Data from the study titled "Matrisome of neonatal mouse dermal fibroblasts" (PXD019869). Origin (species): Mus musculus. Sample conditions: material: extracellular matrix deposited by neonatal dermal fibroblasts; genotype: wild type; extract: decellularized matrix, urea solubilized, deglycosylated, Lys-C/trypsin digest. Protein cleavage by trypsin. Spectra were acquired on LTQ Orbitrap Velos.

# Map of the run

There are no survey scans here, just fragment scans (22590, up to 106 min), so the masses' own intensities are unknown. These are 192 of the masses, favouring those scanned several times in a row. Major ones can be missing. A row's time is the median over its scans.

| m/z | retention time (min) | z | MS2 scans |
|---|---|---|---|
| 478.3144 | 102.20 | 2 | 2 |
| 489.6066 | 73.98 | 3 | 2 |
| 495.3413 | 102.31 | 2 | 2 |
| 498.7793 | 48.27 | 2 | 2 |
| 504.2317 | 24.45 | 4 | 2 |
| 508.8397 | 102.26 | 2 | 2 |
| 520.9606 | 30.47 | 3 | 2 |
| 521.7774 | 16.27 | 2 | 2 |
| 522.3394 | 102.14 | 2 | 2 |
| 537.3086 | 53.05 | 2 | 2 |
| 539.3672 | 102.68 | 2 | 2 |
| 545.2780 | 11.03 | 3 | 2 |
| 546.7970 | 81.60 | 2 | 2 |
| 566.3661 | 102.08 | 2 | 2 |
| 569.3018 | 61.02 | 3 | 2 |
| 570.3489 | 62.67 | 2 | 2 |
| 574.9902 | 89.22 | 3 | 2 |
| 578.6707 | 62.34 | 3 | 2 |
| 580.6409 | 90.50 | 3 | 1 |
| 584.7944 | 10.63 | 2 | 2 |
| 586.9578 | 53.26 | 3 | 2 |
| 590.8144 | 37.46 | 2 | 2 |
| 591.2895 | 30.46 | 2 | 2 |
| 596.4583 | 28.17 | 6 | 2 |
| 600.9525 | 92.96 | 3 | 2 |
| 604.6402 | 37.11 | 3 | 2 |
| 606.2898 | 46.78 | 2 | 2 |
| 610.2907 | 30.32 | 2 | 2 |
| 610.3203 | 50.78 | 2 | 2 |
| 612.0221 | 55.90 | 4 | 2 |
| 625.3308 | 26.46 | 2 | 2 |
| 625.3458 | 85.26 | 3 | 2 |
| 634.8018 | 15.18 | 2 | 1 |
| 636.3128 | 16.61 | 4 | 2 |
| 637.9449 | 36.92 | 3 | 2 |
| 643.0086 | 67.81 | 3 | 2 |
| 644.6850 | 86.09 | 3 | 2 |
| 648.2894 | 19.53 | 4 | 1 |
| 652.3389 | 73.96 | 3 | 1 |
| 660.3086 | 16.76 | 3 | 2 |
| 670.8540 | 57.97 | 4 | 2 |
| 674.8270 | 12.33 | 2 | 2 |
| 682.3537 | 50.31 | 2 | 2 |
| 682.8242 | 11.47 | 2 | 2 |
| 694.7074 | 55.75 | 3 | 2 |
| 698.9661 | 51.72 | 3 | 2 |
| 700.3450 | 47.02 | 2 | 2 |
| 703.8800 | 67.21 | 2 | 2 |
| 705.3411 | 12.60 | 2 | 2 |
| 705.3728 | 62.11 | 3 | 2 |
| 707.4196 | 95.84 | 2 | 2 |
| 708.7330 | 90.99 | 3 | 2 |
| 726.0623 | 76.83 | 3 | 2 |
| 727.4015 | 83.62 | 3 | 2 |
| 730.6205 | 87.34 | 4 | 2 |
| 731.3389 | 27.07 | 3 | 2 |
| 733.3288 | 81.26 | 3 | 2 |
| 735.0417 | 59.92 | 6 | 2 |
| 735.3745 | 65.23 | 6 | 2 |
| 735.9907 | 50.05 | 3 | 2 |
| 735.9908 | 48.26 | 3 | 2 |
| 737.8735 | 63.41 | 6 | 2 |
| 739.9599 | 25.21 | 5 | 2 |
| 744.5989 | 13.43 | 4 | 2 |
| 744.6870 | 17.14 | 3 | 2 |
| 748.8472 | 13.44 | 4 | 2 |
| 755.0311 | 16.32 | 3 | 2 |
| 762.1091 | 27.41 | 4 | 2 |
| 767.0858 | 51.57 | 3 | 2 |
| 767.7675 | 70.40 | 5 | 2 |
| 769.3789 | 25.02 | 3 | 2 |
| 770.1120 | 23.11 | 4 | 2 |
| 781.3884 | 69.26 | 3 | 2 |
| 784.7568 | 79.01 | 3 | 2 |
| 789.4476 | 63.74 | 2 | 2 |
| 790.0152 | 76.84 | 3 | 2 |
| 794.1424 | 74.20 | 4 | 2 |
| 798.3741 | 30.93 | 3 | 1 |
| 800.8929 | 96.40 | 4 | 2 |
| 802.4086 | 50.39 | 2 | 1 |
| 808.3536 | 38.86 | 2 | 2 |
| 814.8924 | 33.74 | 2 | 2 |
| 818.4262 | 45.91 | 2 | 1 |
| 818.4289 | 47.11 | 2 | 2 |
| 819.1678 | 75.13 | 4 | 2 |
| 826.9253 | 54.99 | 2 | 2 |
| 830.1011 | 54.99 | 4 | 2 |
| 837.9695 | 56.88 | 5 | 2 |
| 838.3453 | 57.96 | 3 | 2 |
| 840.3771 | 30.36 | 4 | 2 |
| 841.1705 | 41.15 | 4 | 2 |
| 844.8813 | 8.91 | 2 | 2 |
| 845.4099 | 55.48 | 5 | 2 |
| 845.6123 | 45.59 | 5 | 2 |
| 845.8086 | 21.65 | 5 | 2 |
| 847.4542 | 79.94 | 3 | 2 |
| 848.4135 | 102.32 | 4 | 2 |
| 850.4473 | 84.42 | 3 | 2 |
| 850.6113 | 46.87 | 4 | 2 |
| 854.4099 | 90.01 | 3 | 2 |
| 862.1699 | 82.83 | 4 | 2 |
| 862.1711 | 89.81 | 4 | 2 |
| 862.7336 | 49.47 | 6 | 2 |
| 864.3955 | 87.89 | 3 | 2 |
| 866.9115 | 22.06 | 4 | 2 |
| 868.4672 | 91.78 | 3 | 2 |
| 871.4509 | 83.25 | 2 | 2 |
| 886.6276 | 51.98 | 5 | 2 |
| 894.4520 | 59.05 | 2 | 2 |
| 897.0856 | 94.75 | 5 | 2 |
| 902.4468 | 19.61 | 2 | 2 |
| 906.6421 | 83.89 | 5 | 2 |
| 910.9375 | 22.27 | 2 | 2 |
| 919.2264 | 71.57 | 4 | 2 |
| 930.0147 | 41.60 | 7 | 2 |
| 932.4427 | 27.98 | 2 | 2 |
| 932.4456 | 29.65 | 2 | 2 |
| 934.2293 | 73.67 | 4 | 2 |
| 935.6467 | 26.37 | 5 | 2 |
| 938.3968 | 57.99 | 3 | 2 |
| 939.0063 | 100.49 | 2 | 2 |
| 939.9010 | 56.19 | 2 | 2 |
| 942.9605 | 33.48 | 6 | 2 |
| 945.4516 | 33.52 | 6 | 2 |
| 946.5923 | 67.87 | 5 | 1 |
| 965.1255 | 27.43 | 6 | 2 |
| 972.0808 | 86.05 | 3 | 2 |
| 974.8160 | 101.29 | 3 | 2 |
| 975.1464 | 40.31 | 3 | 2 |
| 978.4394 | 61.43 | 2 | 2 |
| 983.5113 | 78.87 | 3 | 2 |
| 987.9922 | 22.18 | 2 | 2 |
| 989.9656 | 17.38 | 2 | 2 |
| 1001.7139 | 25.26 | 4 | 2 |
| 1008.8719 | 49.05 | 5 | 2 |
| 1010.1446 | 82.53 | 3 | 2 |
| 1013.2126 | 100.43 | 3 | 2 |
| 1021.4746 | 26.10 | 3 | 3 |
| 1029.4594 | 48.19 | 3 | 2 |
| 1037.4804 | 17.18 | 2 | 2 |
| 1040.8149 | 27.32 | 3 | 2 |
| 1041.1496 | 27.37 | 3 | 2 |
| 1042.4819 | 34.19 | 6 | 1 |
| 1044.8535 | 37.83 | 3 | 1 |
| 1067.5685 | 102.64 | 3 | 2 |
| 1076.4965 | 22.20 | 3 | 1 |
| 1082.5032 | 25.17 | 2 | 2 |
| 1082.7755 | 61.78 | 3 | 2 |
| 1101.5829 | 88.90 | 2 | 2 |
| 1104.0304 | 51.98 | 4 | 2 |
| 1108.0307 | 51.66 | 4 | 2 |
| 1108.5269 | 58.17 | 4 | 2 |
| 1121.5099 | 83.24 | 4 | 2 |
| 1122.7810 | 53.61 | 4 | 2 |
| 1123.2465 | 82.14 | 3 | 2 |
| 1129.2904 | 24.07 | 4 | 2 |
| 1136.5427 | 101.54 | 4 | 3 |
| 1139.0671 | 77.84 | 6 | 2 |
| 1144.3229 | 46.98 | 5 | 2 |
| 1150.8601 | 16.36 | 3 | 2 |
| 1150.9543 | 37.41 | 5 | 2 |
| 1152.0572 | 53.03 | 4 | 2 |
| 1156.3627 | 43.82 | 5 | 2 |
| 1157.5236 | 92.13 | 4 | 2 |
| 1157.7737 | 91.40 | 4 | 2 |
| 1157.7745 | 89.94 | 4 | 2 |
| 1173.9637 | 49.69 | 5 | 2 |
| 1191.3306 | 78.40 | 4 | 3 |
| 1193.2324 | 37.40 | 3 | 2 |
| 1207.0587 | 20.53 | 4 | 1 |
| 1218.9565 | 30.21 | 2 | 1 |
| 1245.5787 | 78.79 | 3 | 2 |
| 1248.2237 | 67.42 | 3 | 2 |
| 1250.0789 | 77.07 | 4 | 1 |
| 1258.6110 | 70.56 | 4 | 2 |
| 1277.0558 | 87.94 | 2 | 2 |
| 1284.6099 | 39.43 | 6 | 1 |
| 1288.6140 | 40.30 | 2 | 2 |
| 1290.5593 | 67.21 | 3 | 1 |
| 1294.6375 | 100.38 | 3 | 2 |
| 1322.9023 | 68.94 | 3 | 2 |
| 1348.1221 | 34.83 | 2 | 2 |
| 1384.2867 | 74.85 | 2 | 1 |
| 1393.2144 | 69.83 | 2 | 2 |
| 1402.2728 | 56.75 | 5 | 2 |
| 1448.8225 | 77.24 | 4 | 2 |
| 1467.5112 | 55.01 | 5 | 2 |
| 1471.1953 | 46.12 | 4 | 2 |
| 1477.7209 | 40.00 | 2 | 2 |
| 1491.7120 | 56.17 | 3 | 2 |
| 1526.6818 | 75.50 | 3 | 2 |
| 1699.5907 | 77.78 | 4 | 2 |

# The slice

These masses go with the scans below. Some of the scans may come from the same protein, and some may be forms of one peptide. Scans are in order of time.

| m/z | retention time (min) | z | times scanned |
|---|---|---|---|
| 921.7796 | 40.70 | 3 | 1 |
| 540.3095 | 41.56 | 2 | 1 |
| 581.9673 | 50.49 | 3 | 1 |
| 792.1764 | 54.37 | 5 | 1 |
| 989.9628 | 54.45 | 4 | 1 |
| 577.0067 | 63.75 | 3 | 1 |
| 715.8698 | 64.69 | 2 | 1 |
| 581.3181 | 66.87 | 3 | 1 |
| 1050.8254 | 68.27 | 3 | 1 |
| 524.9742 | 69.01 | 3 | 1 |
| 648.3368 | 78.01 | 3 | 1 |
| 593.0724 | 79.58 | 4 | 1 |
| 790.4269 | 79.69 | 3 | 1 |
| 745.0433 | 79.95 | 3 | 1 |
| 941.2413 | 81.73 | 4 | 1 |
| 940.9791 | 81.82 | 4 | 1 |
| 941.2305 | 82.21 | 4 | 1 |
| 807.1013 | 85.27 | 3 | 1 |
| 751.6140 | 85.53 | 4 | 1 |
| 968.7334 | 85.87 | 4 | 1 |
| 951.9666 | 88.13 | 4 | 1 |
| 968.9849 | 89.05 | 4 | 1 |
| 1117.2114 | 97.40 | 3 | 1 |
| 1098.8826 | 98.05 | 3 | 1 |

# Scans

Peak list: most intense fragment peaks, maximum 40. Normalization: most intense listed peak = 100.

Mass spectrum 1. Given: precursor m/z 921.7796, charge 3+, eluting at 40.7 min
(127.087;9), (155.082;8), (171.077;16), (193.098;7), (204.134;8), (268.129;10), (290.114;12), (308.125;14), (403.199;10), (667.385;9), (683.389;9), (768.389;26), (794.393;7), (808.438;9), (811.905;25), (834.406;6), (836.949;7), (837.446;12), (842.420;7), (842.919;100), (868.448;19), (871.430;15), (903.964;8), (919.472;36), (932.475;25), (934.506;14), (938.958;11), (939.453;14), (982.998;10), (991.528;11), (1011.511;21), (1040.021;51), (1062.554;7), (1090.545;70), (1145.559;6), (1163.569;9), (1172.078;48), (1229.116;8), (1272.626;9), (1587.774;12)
Suggested sequence: GYSLYTGGTGALSP[Oxidation]GGPQAQNSPRPASR, 30%; alternatively other, 70%
Peaks accounted for:
127.09  int(GP-28)
155.08  int(GP)
171.08  int(P[Oxidation]G)
193.10  a2
290.11  b3-18
308.13  b3
403.20  b4-18
683.39  y6
768.39  y15^2
811.91  y16^2
868.45  y17^2
903.96  y18^2
932.48  y19^2
983.00  y20^2
1011.51  y21^2
1040.02  y22^2
1090.55  y23^2
1163.57  y24-17^2
1172.08  y24^2

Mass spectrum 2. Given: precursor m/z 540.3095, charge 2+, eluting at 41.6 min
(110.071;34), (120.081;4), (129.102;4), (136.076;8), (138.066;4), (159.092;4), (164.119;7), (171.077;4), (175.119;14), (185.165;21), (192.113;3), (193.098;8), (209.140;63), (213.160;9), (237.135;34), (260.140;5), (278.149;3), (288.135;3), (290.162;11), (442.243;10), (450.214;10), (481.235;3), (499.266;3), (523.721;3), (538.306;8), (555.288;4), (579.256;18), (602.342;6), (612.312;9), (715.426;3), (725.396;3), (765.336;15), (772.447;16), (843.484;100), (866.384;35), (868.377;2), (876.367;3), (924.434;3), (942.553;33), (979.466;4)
Suggested sequence: HVAGLWAAVR, 99%
Peaks accounted for:
110.07  immonium H
159.09  immonium W
175.12  y1
209.14  a2
237.14  b2
290.16  b3-18
442.24  int(LWAA)
602.34  y5
715.43  y6
772.45  y7
843.48  y8
942.55  y9
Probable second peptide in the scan: VLTWESGMR (2+), giving b2 213.16, y4 450.21, y5 579.26, y6 765.34, y7 866.38, y8 979.47

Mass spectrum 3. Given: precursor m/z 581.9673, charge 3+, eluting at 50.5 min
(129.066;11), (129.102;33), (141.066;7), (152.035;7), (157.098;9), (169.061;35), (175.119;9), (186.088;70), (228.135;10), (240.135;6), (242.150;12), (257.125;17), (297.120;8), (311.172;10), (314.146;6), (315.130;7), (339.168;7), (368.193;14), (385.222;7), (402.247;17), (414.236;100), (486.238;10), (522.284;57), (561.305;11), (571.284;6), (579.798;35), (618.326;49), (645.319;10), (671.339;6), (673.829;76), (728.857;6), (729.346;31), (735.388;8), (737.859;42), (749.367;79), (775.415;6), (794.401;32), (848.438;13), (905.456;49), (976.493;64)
Suggested sequence: GVLQGMN[Deamidated]GRLAEDVQR, 98%
Peaks accounted for:
129.10  a2
157.10  b2
175.12  y1
385.22  y3-17
402.25  y3
522.28  y9^2
571.28  y10-17^2
579.80  y10^2
645.32  y11^2
673.83  y12^2
728.86  y13-18^2
729.35  y13-17^2
737.86  y13^2
794.40  y14^2

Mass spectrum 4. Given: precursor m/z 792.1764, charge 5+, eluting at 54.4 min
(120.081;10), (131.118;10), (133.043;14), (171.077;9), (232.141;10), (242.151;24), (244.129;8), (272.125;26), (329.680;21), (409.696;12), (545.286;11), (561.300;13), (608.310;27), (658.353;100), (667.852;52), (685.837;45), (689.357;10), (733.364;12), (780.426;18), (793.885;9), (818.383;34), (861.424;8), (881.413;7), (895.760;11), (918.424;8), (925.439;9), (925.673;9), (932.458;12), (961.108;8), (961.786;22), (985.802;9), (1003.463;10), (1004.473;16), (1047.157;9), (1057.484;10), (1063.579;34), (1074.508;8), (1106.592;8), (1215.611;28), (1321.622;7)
Suggested sequence: LQQEATEHVTESEERFRGLEEGQAQAGQC[Carbamidomethyl]PSLEGR, 60%; alternatively other, 40%
Peaks accounted for:
120.08  immonium F
133.04  immonium C(cam)
232.14  y2
242.15  b2
329.68  y6^2
409.70  y7^2
561.30  y5
658.35  y6
818.38  y7
961.79  b25^3
1003.46  y9
1004.47  b27^3
1047.16  b28^3
1057.48  y10-17
1074.51  y10

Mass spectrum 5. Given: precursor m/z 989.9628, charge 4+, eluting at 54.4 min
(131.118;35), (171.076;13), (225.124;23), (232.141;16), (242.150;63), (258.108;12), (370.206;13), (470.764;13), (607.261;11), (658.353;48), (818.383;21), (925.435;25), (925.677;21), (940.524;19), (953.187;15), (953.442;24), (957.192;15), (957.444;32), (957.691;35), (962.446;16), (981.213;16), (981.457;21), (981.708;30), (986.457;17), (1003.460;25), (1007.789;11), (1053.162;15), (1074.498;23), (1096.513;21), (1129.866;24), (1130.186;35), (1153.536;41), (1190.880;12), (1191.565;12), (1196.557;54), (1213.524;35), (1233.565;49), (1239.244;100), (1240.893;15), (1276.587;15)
Suggested sequence: LQQEATEHVTESEERFRGLEEGQAQAGQC[Carbamidomethyl]PSLEGR, 90%
Peaks accounted for:
225.12  b2-17
232.14  y2
242.15  b2
258.11  int(QE)
370.21  b3
658.35  y6
818.38  y7
1003.46  y9
1053.16  y28^3
1074.50  y10
1129.87  y30^3
1153.54  y31^3
1196.56  y32^3
1239.24  y33^3

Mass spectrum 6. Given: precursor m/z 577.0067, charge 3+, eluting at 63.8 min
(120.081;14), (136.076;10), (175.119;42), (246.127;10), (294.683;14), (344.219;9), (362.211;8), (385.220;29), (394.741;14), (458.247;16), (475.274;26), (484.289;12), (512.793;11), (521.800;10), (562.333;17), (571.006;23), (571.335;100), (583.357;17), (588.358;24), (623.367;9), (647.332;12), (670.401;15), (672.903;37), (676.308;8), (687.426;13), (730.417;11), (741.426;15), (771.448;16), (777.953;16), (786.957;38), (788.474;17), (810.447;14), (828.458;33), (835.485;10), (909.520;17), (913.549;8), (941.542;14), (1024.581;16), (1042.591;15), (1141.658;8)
Suggested sequence: RLDVVTGSLTVLSGRR, 99%
Peaks accounted for:
175.12  y1
294.68  y5^2
344.22  y6^2
362.21  b7-18^2
385.22  b3
394.74  y7^2
458.25  y4-17
475.27  y4
484.29  b4
512.79  b10-18^2
521.80  b10^2
562.33  b11-18^2
571.01  precursor-18^3
571.34  b11^2
583.36  b5
588.36  y5
623.37  y12^2
670.40  y6-17
672.90  y13^2
687.43  y6
730.42  y14^2
741.43  b7
771.45  y7-17
777.95  b15^2
786.96  y15^2
788.47  y7
810.45  b8-18
828.46  b8
913.55  a9
941.54  b9
1024.58  b10-18
1042.59  b10
1141.66  b11

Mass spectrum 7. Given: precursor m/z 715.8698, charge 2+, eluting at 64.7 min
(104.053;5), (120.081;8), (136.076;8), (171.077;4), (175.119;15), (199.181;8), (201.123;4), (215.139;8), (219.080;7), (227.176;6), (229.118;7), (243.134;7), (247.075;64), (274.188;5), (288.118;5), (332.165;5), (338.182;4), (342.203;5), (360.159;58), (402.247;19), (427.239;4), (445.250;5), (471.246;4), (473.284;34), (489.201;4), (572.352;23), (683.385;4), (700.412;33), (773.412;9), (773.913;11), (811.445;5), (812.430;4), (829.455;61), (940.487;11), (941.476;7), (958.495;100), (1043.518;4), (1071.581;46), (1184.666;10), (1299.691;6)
Suggested sequence: MDLLEEQVAGAVR, 99%
Peaks accounted for:
104.05  immonium M
175.12  y1
199.18  int(LL-28)
201.12  int(DL-28)
215.14  int(LE-28)
219.08  a2
227.18  int(LL)
229.12  int(DL)
243.13  int(LE)
247.08  b2
274.19  y2
332.17  a3
342.20  int(DLL)
360.16  b3
402.25  y4
471.25  int(DLLE)
473.28  y5
572.35  y6
683.39  y7-17
700.41  y7
811.45  y8-18
812.43  y8-17
829.46  y8
940.49  y9-18
941.48  y9-17
958.50  y9
1071.58  y10
1184.67  y11
1299.69  y12

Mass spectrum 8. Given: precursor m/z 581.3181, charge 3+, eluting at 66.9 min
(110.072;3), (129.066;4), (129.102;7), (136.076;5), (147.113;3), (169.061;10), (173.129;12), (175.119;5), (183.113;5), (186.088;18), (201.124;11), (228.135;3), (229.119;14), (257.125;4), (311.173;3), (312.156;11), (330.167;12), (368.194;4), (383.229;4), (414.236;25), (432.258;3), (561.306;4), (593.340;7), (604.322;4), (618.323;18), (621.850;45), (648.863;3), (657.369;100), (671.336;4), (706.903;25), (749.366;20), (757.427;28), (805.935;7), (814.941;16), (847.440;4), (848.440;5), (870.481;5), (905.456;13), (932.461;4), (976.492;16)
Suggested sequence: LDTVAGGLQGLREGLSR, 90%
Peaks accounted for:
129.07  int(AG)
175.12  y1
186.09  int(QG)
201.12  a2
228.14  int(VAG)
229.12  b2
312.16  b3-18
330.17  b3
432.26  y4
561.31  y5
593.34  y11^2
621.85  y12^2
657.37  y13^2
706.90  y14^2
757.43  y15^2
805.94  y16-18^2
814.94  y16^2
870.48  y8-17

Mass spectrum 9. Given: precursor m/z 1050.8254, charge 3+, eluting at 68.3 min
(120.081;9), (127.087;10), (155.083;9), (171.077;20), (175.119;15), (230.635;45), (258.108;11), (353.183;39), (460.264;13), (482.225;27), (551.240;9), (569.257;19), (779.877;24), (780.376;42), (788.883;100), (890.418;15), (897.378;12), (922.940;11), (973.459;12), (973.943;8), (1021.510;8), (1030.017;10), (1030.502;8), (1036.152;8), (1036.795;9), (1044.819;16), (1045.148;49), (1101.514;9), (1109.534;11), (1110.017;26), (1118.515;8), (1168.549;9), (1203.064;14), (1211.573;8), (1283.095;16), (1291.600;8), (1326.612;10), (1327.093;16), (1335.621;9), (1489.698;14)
Suggested sequence: [Gln->pyro-Glu]-QLQESC[Carbamidomethyl]SVC[Carbamidomethyl]LTGLDGFRQQQQEDRER, 90%
Peaks accounted for:
120.08  immonium F
175.12  y1
230.64  y3^2
258.11  int(QE)
353.18  b3
460.26  y3
482.23  b4
569.26  b5
779.88  y12-18^2
780.38  y12-17^2
788.88  y12^2
897.38  b8-18
922.94  y15-17^2
973.46  y16-17^2
1044.82  precursor-18^3
1045.15  precursor-17^3
1109.53  y18-18^2
1110.02  y18-17^2
1203.06  y20-17^2
1211.57  y20^2
1283.10  y21-17^2
1291.60  y21^2
1326.61  y22-17^2

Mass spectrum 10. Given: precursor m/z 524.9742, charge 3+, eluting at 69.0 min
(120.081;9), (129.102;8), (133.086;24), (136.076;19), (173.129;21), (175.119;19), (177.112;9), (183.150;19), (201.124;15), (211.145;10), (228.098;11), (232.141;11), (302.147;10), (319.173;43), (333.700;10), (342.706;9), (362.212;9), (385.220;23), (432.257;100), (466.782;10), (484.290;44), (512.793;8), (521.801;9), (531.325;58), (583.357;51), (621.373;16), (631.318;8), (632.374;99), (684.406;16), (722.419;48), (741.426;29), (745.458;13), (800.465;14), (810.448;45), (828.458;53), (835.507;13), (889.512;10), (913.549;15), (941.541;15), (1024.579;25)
Compared with scan 6, the neutral mass is about 156.10 Da lighter. Shared peaks include that scan's b3, b4, b5, b7, b8, b9, b10^2 and y1. Shifted by that mass: that scan's y4 to 319.17 (y3 here), y5 to 432.26 (y4 here), y6 to 531.33 (y5 here), y7 to 632.37 (y6 here).
Suggested sequence: RLDVVTGSLTVLSGR, 99%
Peaks accounted for:
173.13  int(VT-28)
175.12  y1
201.12  int(VT)
232.14  y2
302.15  y3-17
319.17  y3
333.70  b6-18^2
342.71  b6^2
362.21  b7-18^2
385.22  b3
432.26  y4
484.29  b4
512.79  b10-18^2
521.80  b10^2
531.33  y5
583.36  b5
632.37  y6
684.41  b6
741.43  b7
745.46  y7
800.47  a8
810.45  b8-18
828.46  b8
889.51  y9
913.55  a9
941.54  b9
1024.58  b10-18

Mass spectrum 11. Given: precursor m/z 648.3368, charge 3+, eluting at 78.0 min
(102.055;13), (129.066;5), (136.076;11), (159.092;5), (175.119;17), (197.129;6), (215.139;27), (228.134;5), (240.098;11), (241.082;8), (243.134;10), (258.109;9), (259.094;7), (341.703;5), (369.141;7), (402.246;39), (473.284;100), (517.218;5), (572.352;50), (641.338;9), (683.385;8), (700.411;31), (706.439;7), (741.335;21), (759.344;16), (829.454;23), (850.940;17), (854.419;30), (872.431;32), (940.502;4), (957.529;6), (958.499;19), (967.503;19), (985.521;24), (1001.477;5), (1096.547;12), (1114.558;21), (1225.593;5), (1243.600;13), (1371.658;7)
Against scan 7, the neutral mass is about 512.26 Da heavier. The peaks in common include scan 7's y1, y4, y5, y6, y7, y8 and y9. Moved by the same mass: that scan's b2 to 759.34 (b7 here), b3 to 872.43 (b8 here).
Suggested sequence: ELGGRMDLLEEQVAGAVR, 99%
Peaks accounted for:
102.06  a1
129.07  int(AG)
175.12  y1
215.14  a2
228.13  int(QV)
240.10  int(EQ-18)
241.08  int(EE-18)
243.13  b2
258.11  int(EQ)
259.09  int(EE)
402.25  y4
473.28  y5
572.35  y6
641.34  y12-18^2
683.39  y7-17
700.41  y7
741.34  b7-18
759.34  b7
829.45  y8
850.94  y16^2
854.42  b8-18
872.43  b8
958.50  y9
967.50  b9-18
985.52  b9
1096.55  b10-18
1114.56  b10
1225.59  b11-18
1243.60  b11
1371.66  b12

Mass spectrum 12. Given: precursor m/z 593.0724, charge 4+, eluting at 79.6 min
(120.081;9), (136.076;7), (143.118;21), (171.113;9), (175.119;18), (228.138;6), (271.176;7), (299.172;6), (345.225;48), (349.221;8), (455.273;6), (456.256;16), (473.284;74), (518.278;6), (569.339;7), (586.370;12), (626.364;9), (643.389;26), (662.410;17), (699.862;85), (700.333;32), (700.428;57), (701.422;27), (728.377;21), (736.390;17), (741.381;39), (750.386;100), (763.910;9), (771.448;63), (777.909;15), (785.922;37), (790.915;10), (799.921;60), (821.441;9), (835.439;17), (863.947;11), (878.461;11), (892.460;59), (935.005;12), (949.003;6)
Suggested sequence: LGRLEGVC[Carbamidomethyl]ERLDTVAGGLQGLR, 99%
Peaks accounted for:
143.12  a2
171.11  b2
175.12  y1
271.18  y2-17
299.17  int(GLQ)
345.23  y3
455.27  y4-18
456.26  y4-17
473.28  y4
569.34  b5
586.37  y5
626.36  b6
643.39  y6
699.86  b12^2
741.38  b13-18^2
750.39  b13^2
771.45  y8
790.92  b14-18^2
799.92  b14^2
835.44  b15^2
863.95  b16^2
892.46  b17^2
949.00  b18^2

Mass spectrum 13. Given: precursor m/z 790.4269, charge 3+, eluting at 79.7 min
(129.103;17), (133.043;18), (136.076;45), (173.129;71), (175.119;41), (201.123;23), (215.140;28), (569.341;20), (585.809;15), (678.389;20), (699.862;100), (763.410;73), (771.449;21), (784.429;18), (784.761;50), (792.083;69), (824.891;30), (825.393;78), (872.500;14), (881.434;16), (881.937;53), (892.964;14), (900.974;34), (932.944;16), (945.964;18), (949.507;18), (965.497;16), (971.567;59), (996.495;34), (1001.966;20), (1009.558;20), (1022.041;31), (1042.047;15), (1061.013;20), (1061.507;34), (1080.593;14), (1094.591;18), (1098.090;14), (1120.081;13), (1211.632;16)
The same neutral mass as scan 12, at another charge and at about the same time. Recurring here: scan 12's b5, b12^2, y1 and y8.
Suggested sequence: LGRLEGVC[Carbamidomethyl]ERLDTVAGGLQGLR, 90%
Peaks accounted for:
133.04  immonium C(cam)
175.12  y1
569.34  b5
585.81  b10^2
678.39  y13^2
699.86  b12^2
771.45  y8
784.43  precursor-18^3
784.76  precursor-17^3
900.97  y17^2
965.50  y18^2
971.57  y10
996.50  b9-18
1022.04  y19^2
1098.09  b21^2
1120.08  y21-17^2

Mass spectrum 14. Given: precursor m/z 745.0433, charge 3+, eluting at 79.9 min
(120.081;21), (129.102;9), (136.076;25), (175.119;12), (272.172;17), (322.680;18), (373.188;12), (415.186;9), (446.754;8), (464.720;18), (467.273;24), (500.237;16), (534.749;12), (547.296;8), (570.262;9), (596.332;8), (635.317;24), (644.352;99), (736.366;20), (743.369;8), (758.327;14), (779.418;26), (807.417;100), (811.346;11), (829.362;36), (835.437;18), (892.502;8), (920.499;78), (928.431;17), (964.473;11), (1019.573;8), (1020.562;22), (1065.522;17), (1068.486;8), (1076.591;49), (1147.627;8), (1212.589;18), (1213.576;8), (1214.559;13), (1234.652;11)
Suggested sequence: GAGGGMGAGAAAVASAGVIYPFQPR, 99%
Peaks accounted for:
120.08  immonium F
136.08  immonium Y
175.12  y1
272.17  y2
322.68  y5^2
373.19  int(PFQ)
547.30  y4
644.35  y5
758.33  b11
807.42  y6
811.35  b12-18
829.36  b12
920.50  y7
928.43  b13
1019.57  y8
1068.49  b15-18
1076.59  y9
1147.63  y10
1214.56  b17
1234.65  y11

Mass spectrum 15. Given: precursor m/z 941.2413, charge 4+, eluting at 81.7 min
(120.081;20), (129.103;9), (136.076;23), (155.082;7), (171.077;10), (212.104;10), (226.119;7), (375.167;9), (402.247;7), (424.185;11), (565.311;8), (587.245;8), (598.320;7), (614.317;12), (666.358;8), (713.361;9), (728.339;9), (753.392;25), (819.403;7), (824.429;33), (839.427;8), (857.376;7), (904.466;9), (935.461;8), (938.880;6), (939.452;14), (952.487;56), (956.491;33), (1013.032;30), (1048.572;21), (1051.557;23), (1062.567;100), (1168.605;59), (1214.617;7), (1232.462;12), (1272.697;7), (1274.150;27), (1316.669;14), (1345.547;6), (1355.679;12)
Suggested sequence: LSVGSVYRPNQN[Deamidated]GRGLPDLVPDPNYVQASTYVQR picked at isotope +1, 85%; alternatively other, 15%
Peaks accounted for:
136.08  immonium Y
212.10  int(PN)
375.17  int(PNY)
402.25  y3
424.19  int(PDPN)
565.31  y4
587.25  int(PDPNY)
666.36  y5
713.36  y12^2
753.39  y6
819.40  y14^2
824.43  y7
935.46  y8-17
952.49  y8
956.49  b18^2
1013.03  b19^2
1051.56  y9
1062.57  b20^2
1168.61  b22^2
1214.62  y10
1274.15  b24^2
1316.67  b12
1355.68  b25^2

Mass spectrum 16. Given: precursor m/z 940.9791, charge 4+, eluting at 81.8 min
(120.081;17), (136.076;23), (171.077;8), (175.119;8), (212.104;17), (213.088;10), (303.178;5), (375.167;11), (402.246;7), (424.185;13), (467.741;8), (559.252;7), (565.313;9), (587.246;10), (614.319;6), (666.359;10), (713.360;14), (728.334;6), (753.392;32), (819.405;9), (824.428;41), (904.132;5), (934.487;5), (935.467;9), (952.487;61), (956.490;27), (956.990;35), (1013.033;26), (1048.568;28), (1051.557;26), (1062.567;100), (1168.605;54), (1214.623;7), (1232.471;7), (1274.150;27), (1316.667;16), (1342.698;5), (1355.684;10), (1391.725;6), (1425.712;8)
Suggested sequence: LSVGSVYRPNQN[Deamidated]GRGLPDLVPDPNYVQASTYVQR, 80%; alternatively other, 20%
Peaks accounted for:
136.08  immonium Y
175.12  y1
212.10  int(PN)
213.09  int(PD)
303.18  y2
375.17  int(PNY)
402.25  y3
424.19  int(PDPN)
467.74  y8-18^2
565.31  y4
587.25  int(PDPNY)
666.36  y5
713.36  y12^2
753.39  y6
819.41  y14^2
824.43  y7
904.13  b25^3
934.49  y8-18
935.47  y8-17
952.49  y8
956.49  b18^2
956.99  b18^2 isotope
1013.03  b19^2
1051.56  y9
1062.57  b20^2
1168.61  b22^2
1214.62  y10
1274.15  b24^2
1316.67  b12
1355.68  b25^2
1425.71  y12

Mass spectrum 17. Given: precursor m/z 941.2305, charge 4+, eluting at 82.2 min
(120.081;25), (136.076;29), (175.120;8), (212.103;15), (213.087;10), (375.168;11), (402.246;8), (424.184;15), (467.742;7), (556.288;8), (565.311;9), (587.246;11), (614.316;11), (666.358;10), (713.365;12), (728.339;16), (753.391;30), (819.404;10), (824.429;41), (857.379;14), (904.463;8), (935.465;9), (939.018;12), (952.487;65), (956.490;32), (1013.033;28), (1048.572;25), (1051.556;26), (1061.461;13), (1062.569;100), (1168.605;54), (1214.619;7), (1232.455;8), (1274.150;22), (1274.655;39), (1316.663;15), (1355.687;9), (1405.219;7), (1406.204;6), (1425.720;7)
Suggested sequence: LSVGSVYRPN[Deamidated]QNGRGLPDLVPDPNYVQASTYVQR picked at isotope +1, 90%
Peaks accounted for:
136.08  immonium Y
175.12  y1
212.10  int(PN)
213.09  int(PN[Deamidated])
375.17  int(PNY)
402.25  y3
424.18  int(PDPN)
467.74  y8-18^2
565.31  y4
587.25  int(PDPNY)
666.36  y5
713.37  y12^2
753.39  y6
819.40  y14^2
824.43  y7
935.47  y8-17
952.49  y8
956.49  b18^2
1013.03  b19^2
1051.56  y9
1062.57  b20^2
1168.61  b22^2
1214.62  y10
1274.15  b24^2
1274.66  b24^2 isotope
1316.66  b12
1355.69  b25^2
1405.22  b26^2
1425.72  y12

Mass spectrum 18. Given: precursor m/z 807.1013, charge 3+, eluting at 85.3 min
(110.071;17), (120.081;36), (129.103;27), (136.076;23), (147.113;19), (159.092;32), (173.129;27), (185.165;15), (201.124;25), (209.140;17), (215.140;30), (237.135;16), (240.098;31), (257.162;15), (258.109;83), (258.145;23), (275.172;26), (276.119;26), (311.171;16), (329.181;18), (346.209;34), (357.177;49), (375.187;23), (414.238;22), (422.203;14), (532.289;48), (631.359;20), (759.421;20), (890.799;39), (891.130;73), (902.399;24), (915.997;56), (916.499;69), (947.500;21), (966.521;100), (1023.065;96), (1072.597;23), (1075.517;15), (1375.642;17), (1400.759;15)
Suggested sequence: SSTVLTGLRPGVEYTVQVWAQK, 90%
Peaks accounted for:
129.10  y1-18
136.08  immonium Y
147.11  y1
159.09  immonium W
173.13  int(TV-28)
201.12  int(TV)
215.14  int(LT)
257.16  y2-18
258.11  b3-18
258.15  y2-17
275.17  y2
276.12  b3
329.18  y3-17
346.21  y3
357.18  b4-18
375.19  b4
532.29  y4
631.36  y5
759.42  b8
916.00  y16^2
916.50  y16^2 isotope
966.52  y17^2
1023.07  y18^2
1072.60  y19^2

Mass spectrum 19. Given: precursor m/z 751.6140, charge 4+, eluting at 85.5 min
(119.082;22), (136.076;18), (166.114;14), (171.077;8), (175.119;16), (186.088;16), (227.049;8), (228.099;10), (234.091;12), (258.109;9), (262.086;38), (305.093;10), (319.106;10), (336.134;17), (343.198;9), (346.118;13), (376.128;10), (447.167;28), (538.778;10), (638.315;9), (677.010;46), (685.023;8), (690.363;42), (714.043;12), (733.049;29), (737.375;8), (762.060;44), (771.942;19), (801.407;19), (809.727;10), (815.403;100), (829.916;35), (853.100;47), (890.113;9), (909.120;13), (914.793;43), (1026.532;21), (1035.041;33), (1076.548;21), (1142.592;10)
Suggested sequence: TC[Carbamidomethyl]GQIC[Carbamidomethyl]SGAPGEQDSRVNEILSALERR, 90%
Peaks accounted for:
166.11  y2^2
175.12  y1
186.09  int(GQ)
234.09  a2
258.11  int(EQ)
262.09  b2
305.09  int(C[Carbamidomethyl]SG)
319.11  b3
346.12  int(C[Carbamidomethyl]GQ)
376.13  int(C[Carbamidomethyl]SGA)
447.17  b4
690.36  y18^3
714.04  y19^3
733.05  y20^3
762.06  y21^3
771.94  y13^2
815.40  y22^3
853.10  y23^3
914.79  y25^3
1026.53  y18-17^2
1035.04  y18^2
1142.59  y21^2

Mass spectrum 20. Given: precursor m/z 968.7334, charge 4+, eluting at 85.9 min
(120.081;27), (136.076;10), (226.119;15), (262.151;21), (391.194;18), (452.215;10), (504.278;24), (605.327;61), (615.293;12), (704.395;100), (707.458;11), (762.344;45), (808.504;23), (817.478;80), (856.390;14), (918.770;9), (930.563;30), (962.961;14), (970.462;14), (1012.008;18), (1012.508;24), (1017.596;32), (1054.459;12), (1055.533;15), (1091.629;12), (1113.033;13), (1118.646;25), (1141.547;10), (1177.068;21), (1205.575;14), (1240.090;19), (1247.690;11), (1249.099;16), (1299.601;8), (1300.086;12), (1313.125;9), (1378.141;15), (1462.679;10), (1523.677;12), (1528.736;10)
Suggested sequence: LRIPQVTPADSGEYVC[Carbamidomethyl]HVSN[Deamidated]GAGSQETSLIVTIESR, 80%; alternatively other, 20%
Peaks accounted for:
136.08  immonium Y
226.12  int(PQ)
262.15  y2
391.19  y3
504.28  y4
605.33  y5
704.40  y6
707.46  b6
808.50  b7
817.48  y7
918.77  b26^3
930.56  y8
1012.01  b18^2
1012.51  b18^2 isotope
1017.60  y9
1055.53  b19^2
1091.63  b10
1113.03  b20^2
1118.65  y10
1141.55  b21^2
1177.07  b22^2
1205.58  b23^2
1240.09  b24-18^2
1247.69  y11
1249.10  b24^2
1313.13  b25^2
1462.68  b28-18^2

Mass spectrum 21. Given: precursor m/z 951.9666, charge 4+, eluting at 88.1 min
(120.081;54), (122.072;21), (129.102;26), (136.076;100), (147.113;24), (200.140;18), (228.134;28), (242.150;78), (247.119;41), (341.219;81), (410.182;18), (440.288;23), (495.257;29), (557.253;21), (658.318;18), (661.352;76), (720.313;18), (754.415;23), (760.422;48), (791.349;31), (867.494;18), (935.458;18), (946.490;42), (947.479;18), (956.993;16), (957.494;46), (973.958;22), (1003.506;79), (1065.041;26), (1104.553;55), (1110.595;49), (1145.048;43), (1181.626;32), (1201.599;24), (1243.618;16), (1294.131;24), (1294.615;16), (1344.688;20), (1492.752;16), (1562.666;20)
Suggested sequence: LQVVQADIASIDSDAVVHPTN[Deamidated]TDFYTGGEVGNTLEK, 45%; alternatively LQVVQADIASIDSDAVVHPTNTDFYTGGEVGNTLEK picked at isotope +1, 25%; alternatively other, 30%
Either deamidation, or the instrument picked a heavier isotope.
Peaks accounted for, taking the likeliest candidate:
120.08  immonium F
129.10  y1-18
136.08  immonium Y
147.11  y1
200.14  int(QV-28)
228.13  int(QV)
242.15  b2
341.22  b3
440.29  b4
661.35  y6
754.42  b7
760.42  y7
867.49  b8
946.49  y9
947.48  precursor-18^4
1003.51  y10
1104.55  y11

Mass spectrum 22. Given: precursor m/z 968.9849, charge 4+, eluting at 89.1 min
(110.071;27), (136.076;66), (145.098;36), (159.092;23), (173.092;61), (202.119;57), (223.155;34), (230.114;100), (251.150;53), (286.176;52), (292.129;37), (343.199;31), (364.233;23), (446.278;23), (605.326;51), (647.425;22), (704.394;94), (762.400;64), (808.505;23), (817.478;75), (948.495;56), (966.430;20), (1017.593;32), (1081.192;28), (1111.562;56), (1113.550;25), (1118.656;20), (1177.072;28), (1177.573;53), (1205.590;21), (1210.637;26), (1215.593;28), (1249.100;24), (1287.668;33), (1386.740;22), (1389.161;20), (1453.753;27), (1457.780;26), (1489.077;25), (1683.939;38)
Suggested sequence: LRIPQVTPADSGEYVC[Carbamidomethyl]HVSN[Deamidated]GAGSQETSLIVTIESR picked at isotope +1, 85%; alternatively other, 15%
Peaks accounted for:
110.07  immonium H
136.08  immonium Y
605.33  y5
704.39  y6
808.51  b7
817.48  y7
1017.59  y9
1177.07  b22^2
1177.57  b22^2 isotope
1249.10  b24^2

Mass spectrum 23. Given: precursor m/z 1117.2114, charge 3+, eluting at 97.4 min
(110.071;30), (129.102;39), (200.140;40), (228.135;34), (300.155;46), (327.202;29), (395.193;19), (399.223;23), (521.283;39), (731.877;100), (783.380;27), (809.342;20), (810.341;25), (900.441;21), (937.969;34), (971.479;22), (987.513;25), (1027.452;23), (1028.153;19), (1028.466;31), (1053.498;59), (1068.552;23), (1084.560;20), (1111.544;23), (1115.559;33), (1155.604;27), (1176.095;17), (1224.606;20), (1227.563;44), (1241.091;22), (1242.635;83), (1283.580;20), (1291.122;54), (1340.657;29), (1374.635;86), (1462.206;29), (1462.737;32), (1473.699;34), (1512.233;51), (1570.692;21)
Suggested sequence: NLVTNQVTENTATISWDPVQADIDRYMVR, 60%; alternatively other, 40%
Peaks accounted for:
200.14  a2
228.14  b2
300.16  int(ADI)
327.20  b3
731.88  y12^2
1111.54  precursor-17^3
1291.12  y22^2
1340.66  y23^2
1462.74  y12
1512.23  y26^2

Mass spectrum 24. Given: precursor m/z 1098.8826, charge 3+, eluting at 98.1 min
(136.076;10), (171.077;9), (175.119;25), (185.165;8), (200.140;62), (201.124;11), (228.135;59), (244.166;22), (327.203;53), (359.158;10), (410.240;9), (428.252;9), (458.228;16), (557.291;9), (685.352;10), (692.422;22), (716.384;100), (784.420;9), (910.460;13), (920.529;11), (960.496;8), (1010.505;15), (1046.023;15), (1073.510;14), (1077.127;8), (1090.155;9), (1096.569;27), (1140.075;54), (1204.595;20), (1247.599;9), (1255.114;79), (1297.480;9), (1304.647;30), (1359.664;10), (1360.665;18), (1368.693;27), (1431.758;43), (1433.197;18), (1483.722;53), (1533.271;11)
Suggested sequence: NLVTEQVTESTATVSWDPVEADIDRYVVR picked at isotope +2, 99%
Peaks accounted for:
136.08  immonium Y
175.12  y1
200.14  a2
201.12  int(VT)
228.14  b2
327.20  b3
359.16  int(TEQ)
410.24  b4-18
428.25  b4
458.23  int(VTEQ)
557.29  b5
685.35  b6
692.42  y5
716.38  y12^2
784.42  b7
910.46  y15^2
920.53  y7
1010.51  y17^2
1046.02  y18^2
1096.57  y19^2
1140.08  y20^2
1204.60  y21^2
1255.11  y22^2
1304.65  y23^2
1359.66  y24-18^2
1368.69  y24^2
1431.76  y12
1433.20  y25^2
1483.72  y26^2
1533.27  y27^2

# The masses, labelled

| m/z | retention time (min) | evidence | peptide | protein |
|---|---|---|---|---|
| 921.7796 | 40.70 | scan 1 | GYSLYTGGTGALSP[Oxidation]GGPQAQNSPRPASR (only a guess) | Emilin1, if the peptide is right |
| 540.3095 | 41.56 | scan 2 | HVAGLWAAVR | Emilin1 |
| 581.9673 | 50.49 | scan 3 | GVLQGMN[Deamidated]GRLAEDVQR | Emilin1 |
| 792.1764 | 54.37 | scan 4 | LQQEATEHVTESEERFRGLEEGQAQAGQC[Carbamidomethyl]PSLEGR (uncertain) | Emilin1, if the peptide is right |
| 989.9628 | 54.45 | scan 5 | LQQEATEHVTESEERFRGLEEGQAQAGQC[Carbamidomethyl]PSLEGR | Emilin1 |
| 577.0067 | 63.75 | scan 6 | RLDVVTGSLTVLSGRR | Emilin1 |
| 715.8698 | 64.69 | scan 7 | MDLLEEQVAGAVR | Emilin1 |
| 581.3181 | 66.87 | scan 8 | LDTVAGGLQGLREGLSR | Emilin1 |
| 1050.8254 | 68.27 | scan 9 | [Gln->pyro-Glu]-QLQESC[Carbamidomethyl]SVC[Carbamidomethyl]LTGLDGFRQQQQEDRER | Emilin1 |
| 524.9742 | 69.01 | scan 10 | RLDVVTGSLTVLSGR | Emilin1 |
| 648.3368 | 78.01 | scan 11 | ELGGRMDLLEEQVAGAVR | Emilin1 |
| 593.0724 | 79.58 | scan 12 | LGRLEGVC[Carbamidomethyl]ERLDTVAGGLQGLR | Emilin1 |
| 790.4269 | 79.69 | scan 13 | LGRLEGVC[Carbamidomethyl]ERLDTVAGGLQGLR | Emilin1 |
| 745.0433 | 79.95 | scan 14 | GAGGGMGAGAAAVASAGVIYPFQPR | Loxl1 |
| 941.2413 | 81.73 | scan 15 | LSVGSVYRPNQN[Deamidated]GRGLPDLVPDPNYVQASTYVQR picked at isotope +1 | Loxl1 |
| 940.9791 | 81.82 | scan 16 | LSVGSVYRPNQN[Deamidated]GRGLPDLVPDPNYVQASTYVQR (uncertain) | Loxl1, if the peptide is right |
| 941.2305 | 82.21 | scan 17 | LSVGSVYRPN[Deamidated]QNGRGLPDLVPDPNYVQASTYVQR picked at isotope +1 | Loxl1 |
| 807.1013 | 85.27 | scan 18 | SSTVLTGLRPGVEYTVQVWAQK | Tnn |
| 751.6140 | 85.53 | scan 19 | TC[Carbamidomethyl]GQIC[Carbamidomethyl]SGAPGEQDSRVNEILSALERR | Emilin1 |
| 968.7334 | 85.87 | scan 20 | LRIPQVTPADSGEYVC[Carbamidomethyl]HVSN[Deamidated]GAGSQETSLIVTIESR (uncertain) | Hspg2, if the peptide is right |
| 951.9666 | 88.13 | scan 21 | LQVVQADIASIDSDAVVHPTN[Deamidated]TDFYTGGEVGNTLEK (only a guess) | Macroh2a1, if the peptide is right |
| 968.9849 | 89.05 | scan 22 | LRIPQVTPADSGEYVC[Carbamidomethyl]HVSN[Deamidated]GAGSQETSLIVTIESR picked at isotope +1 | Hspg2 |
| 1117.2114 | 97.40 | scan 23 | NLVTNQVTENTATISWDPVQADIDRYMVR (uncertain) | Tnn, if the peptide is right |
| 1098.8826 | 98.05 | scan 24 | NLVTEQVTESTATVSWDPVEADIDRYVVR picked at isotope +2 | Tnn |

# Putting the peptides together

- Scans 2, 3, 5, 6, 7, 8, 9, 10, 11, 12, 13 and 19: 11 peptides of EMILIN-1 (Emilin1, Q99K41). These scans cover residues 199-214, 298-323, 369-384, 460-504 and 693-764 of its 1017 residues. Scans 1 and 4 may belong here too.
- Scans 14, 15 and 17: 2 peptides of Lysyl oxidase homolog 1 (Loxl1, P97873). These scans cover residues 208-232 and 387-420 of its 607 residues. Scan 16 may belong here too.
- Scans 18 and 24: 2 peptides of Tenascin-N (Tnn, Q80Z71). These scans cover residues 800-828 and 1110-1131 of its 1560 residues. Scan 23 may belong here too.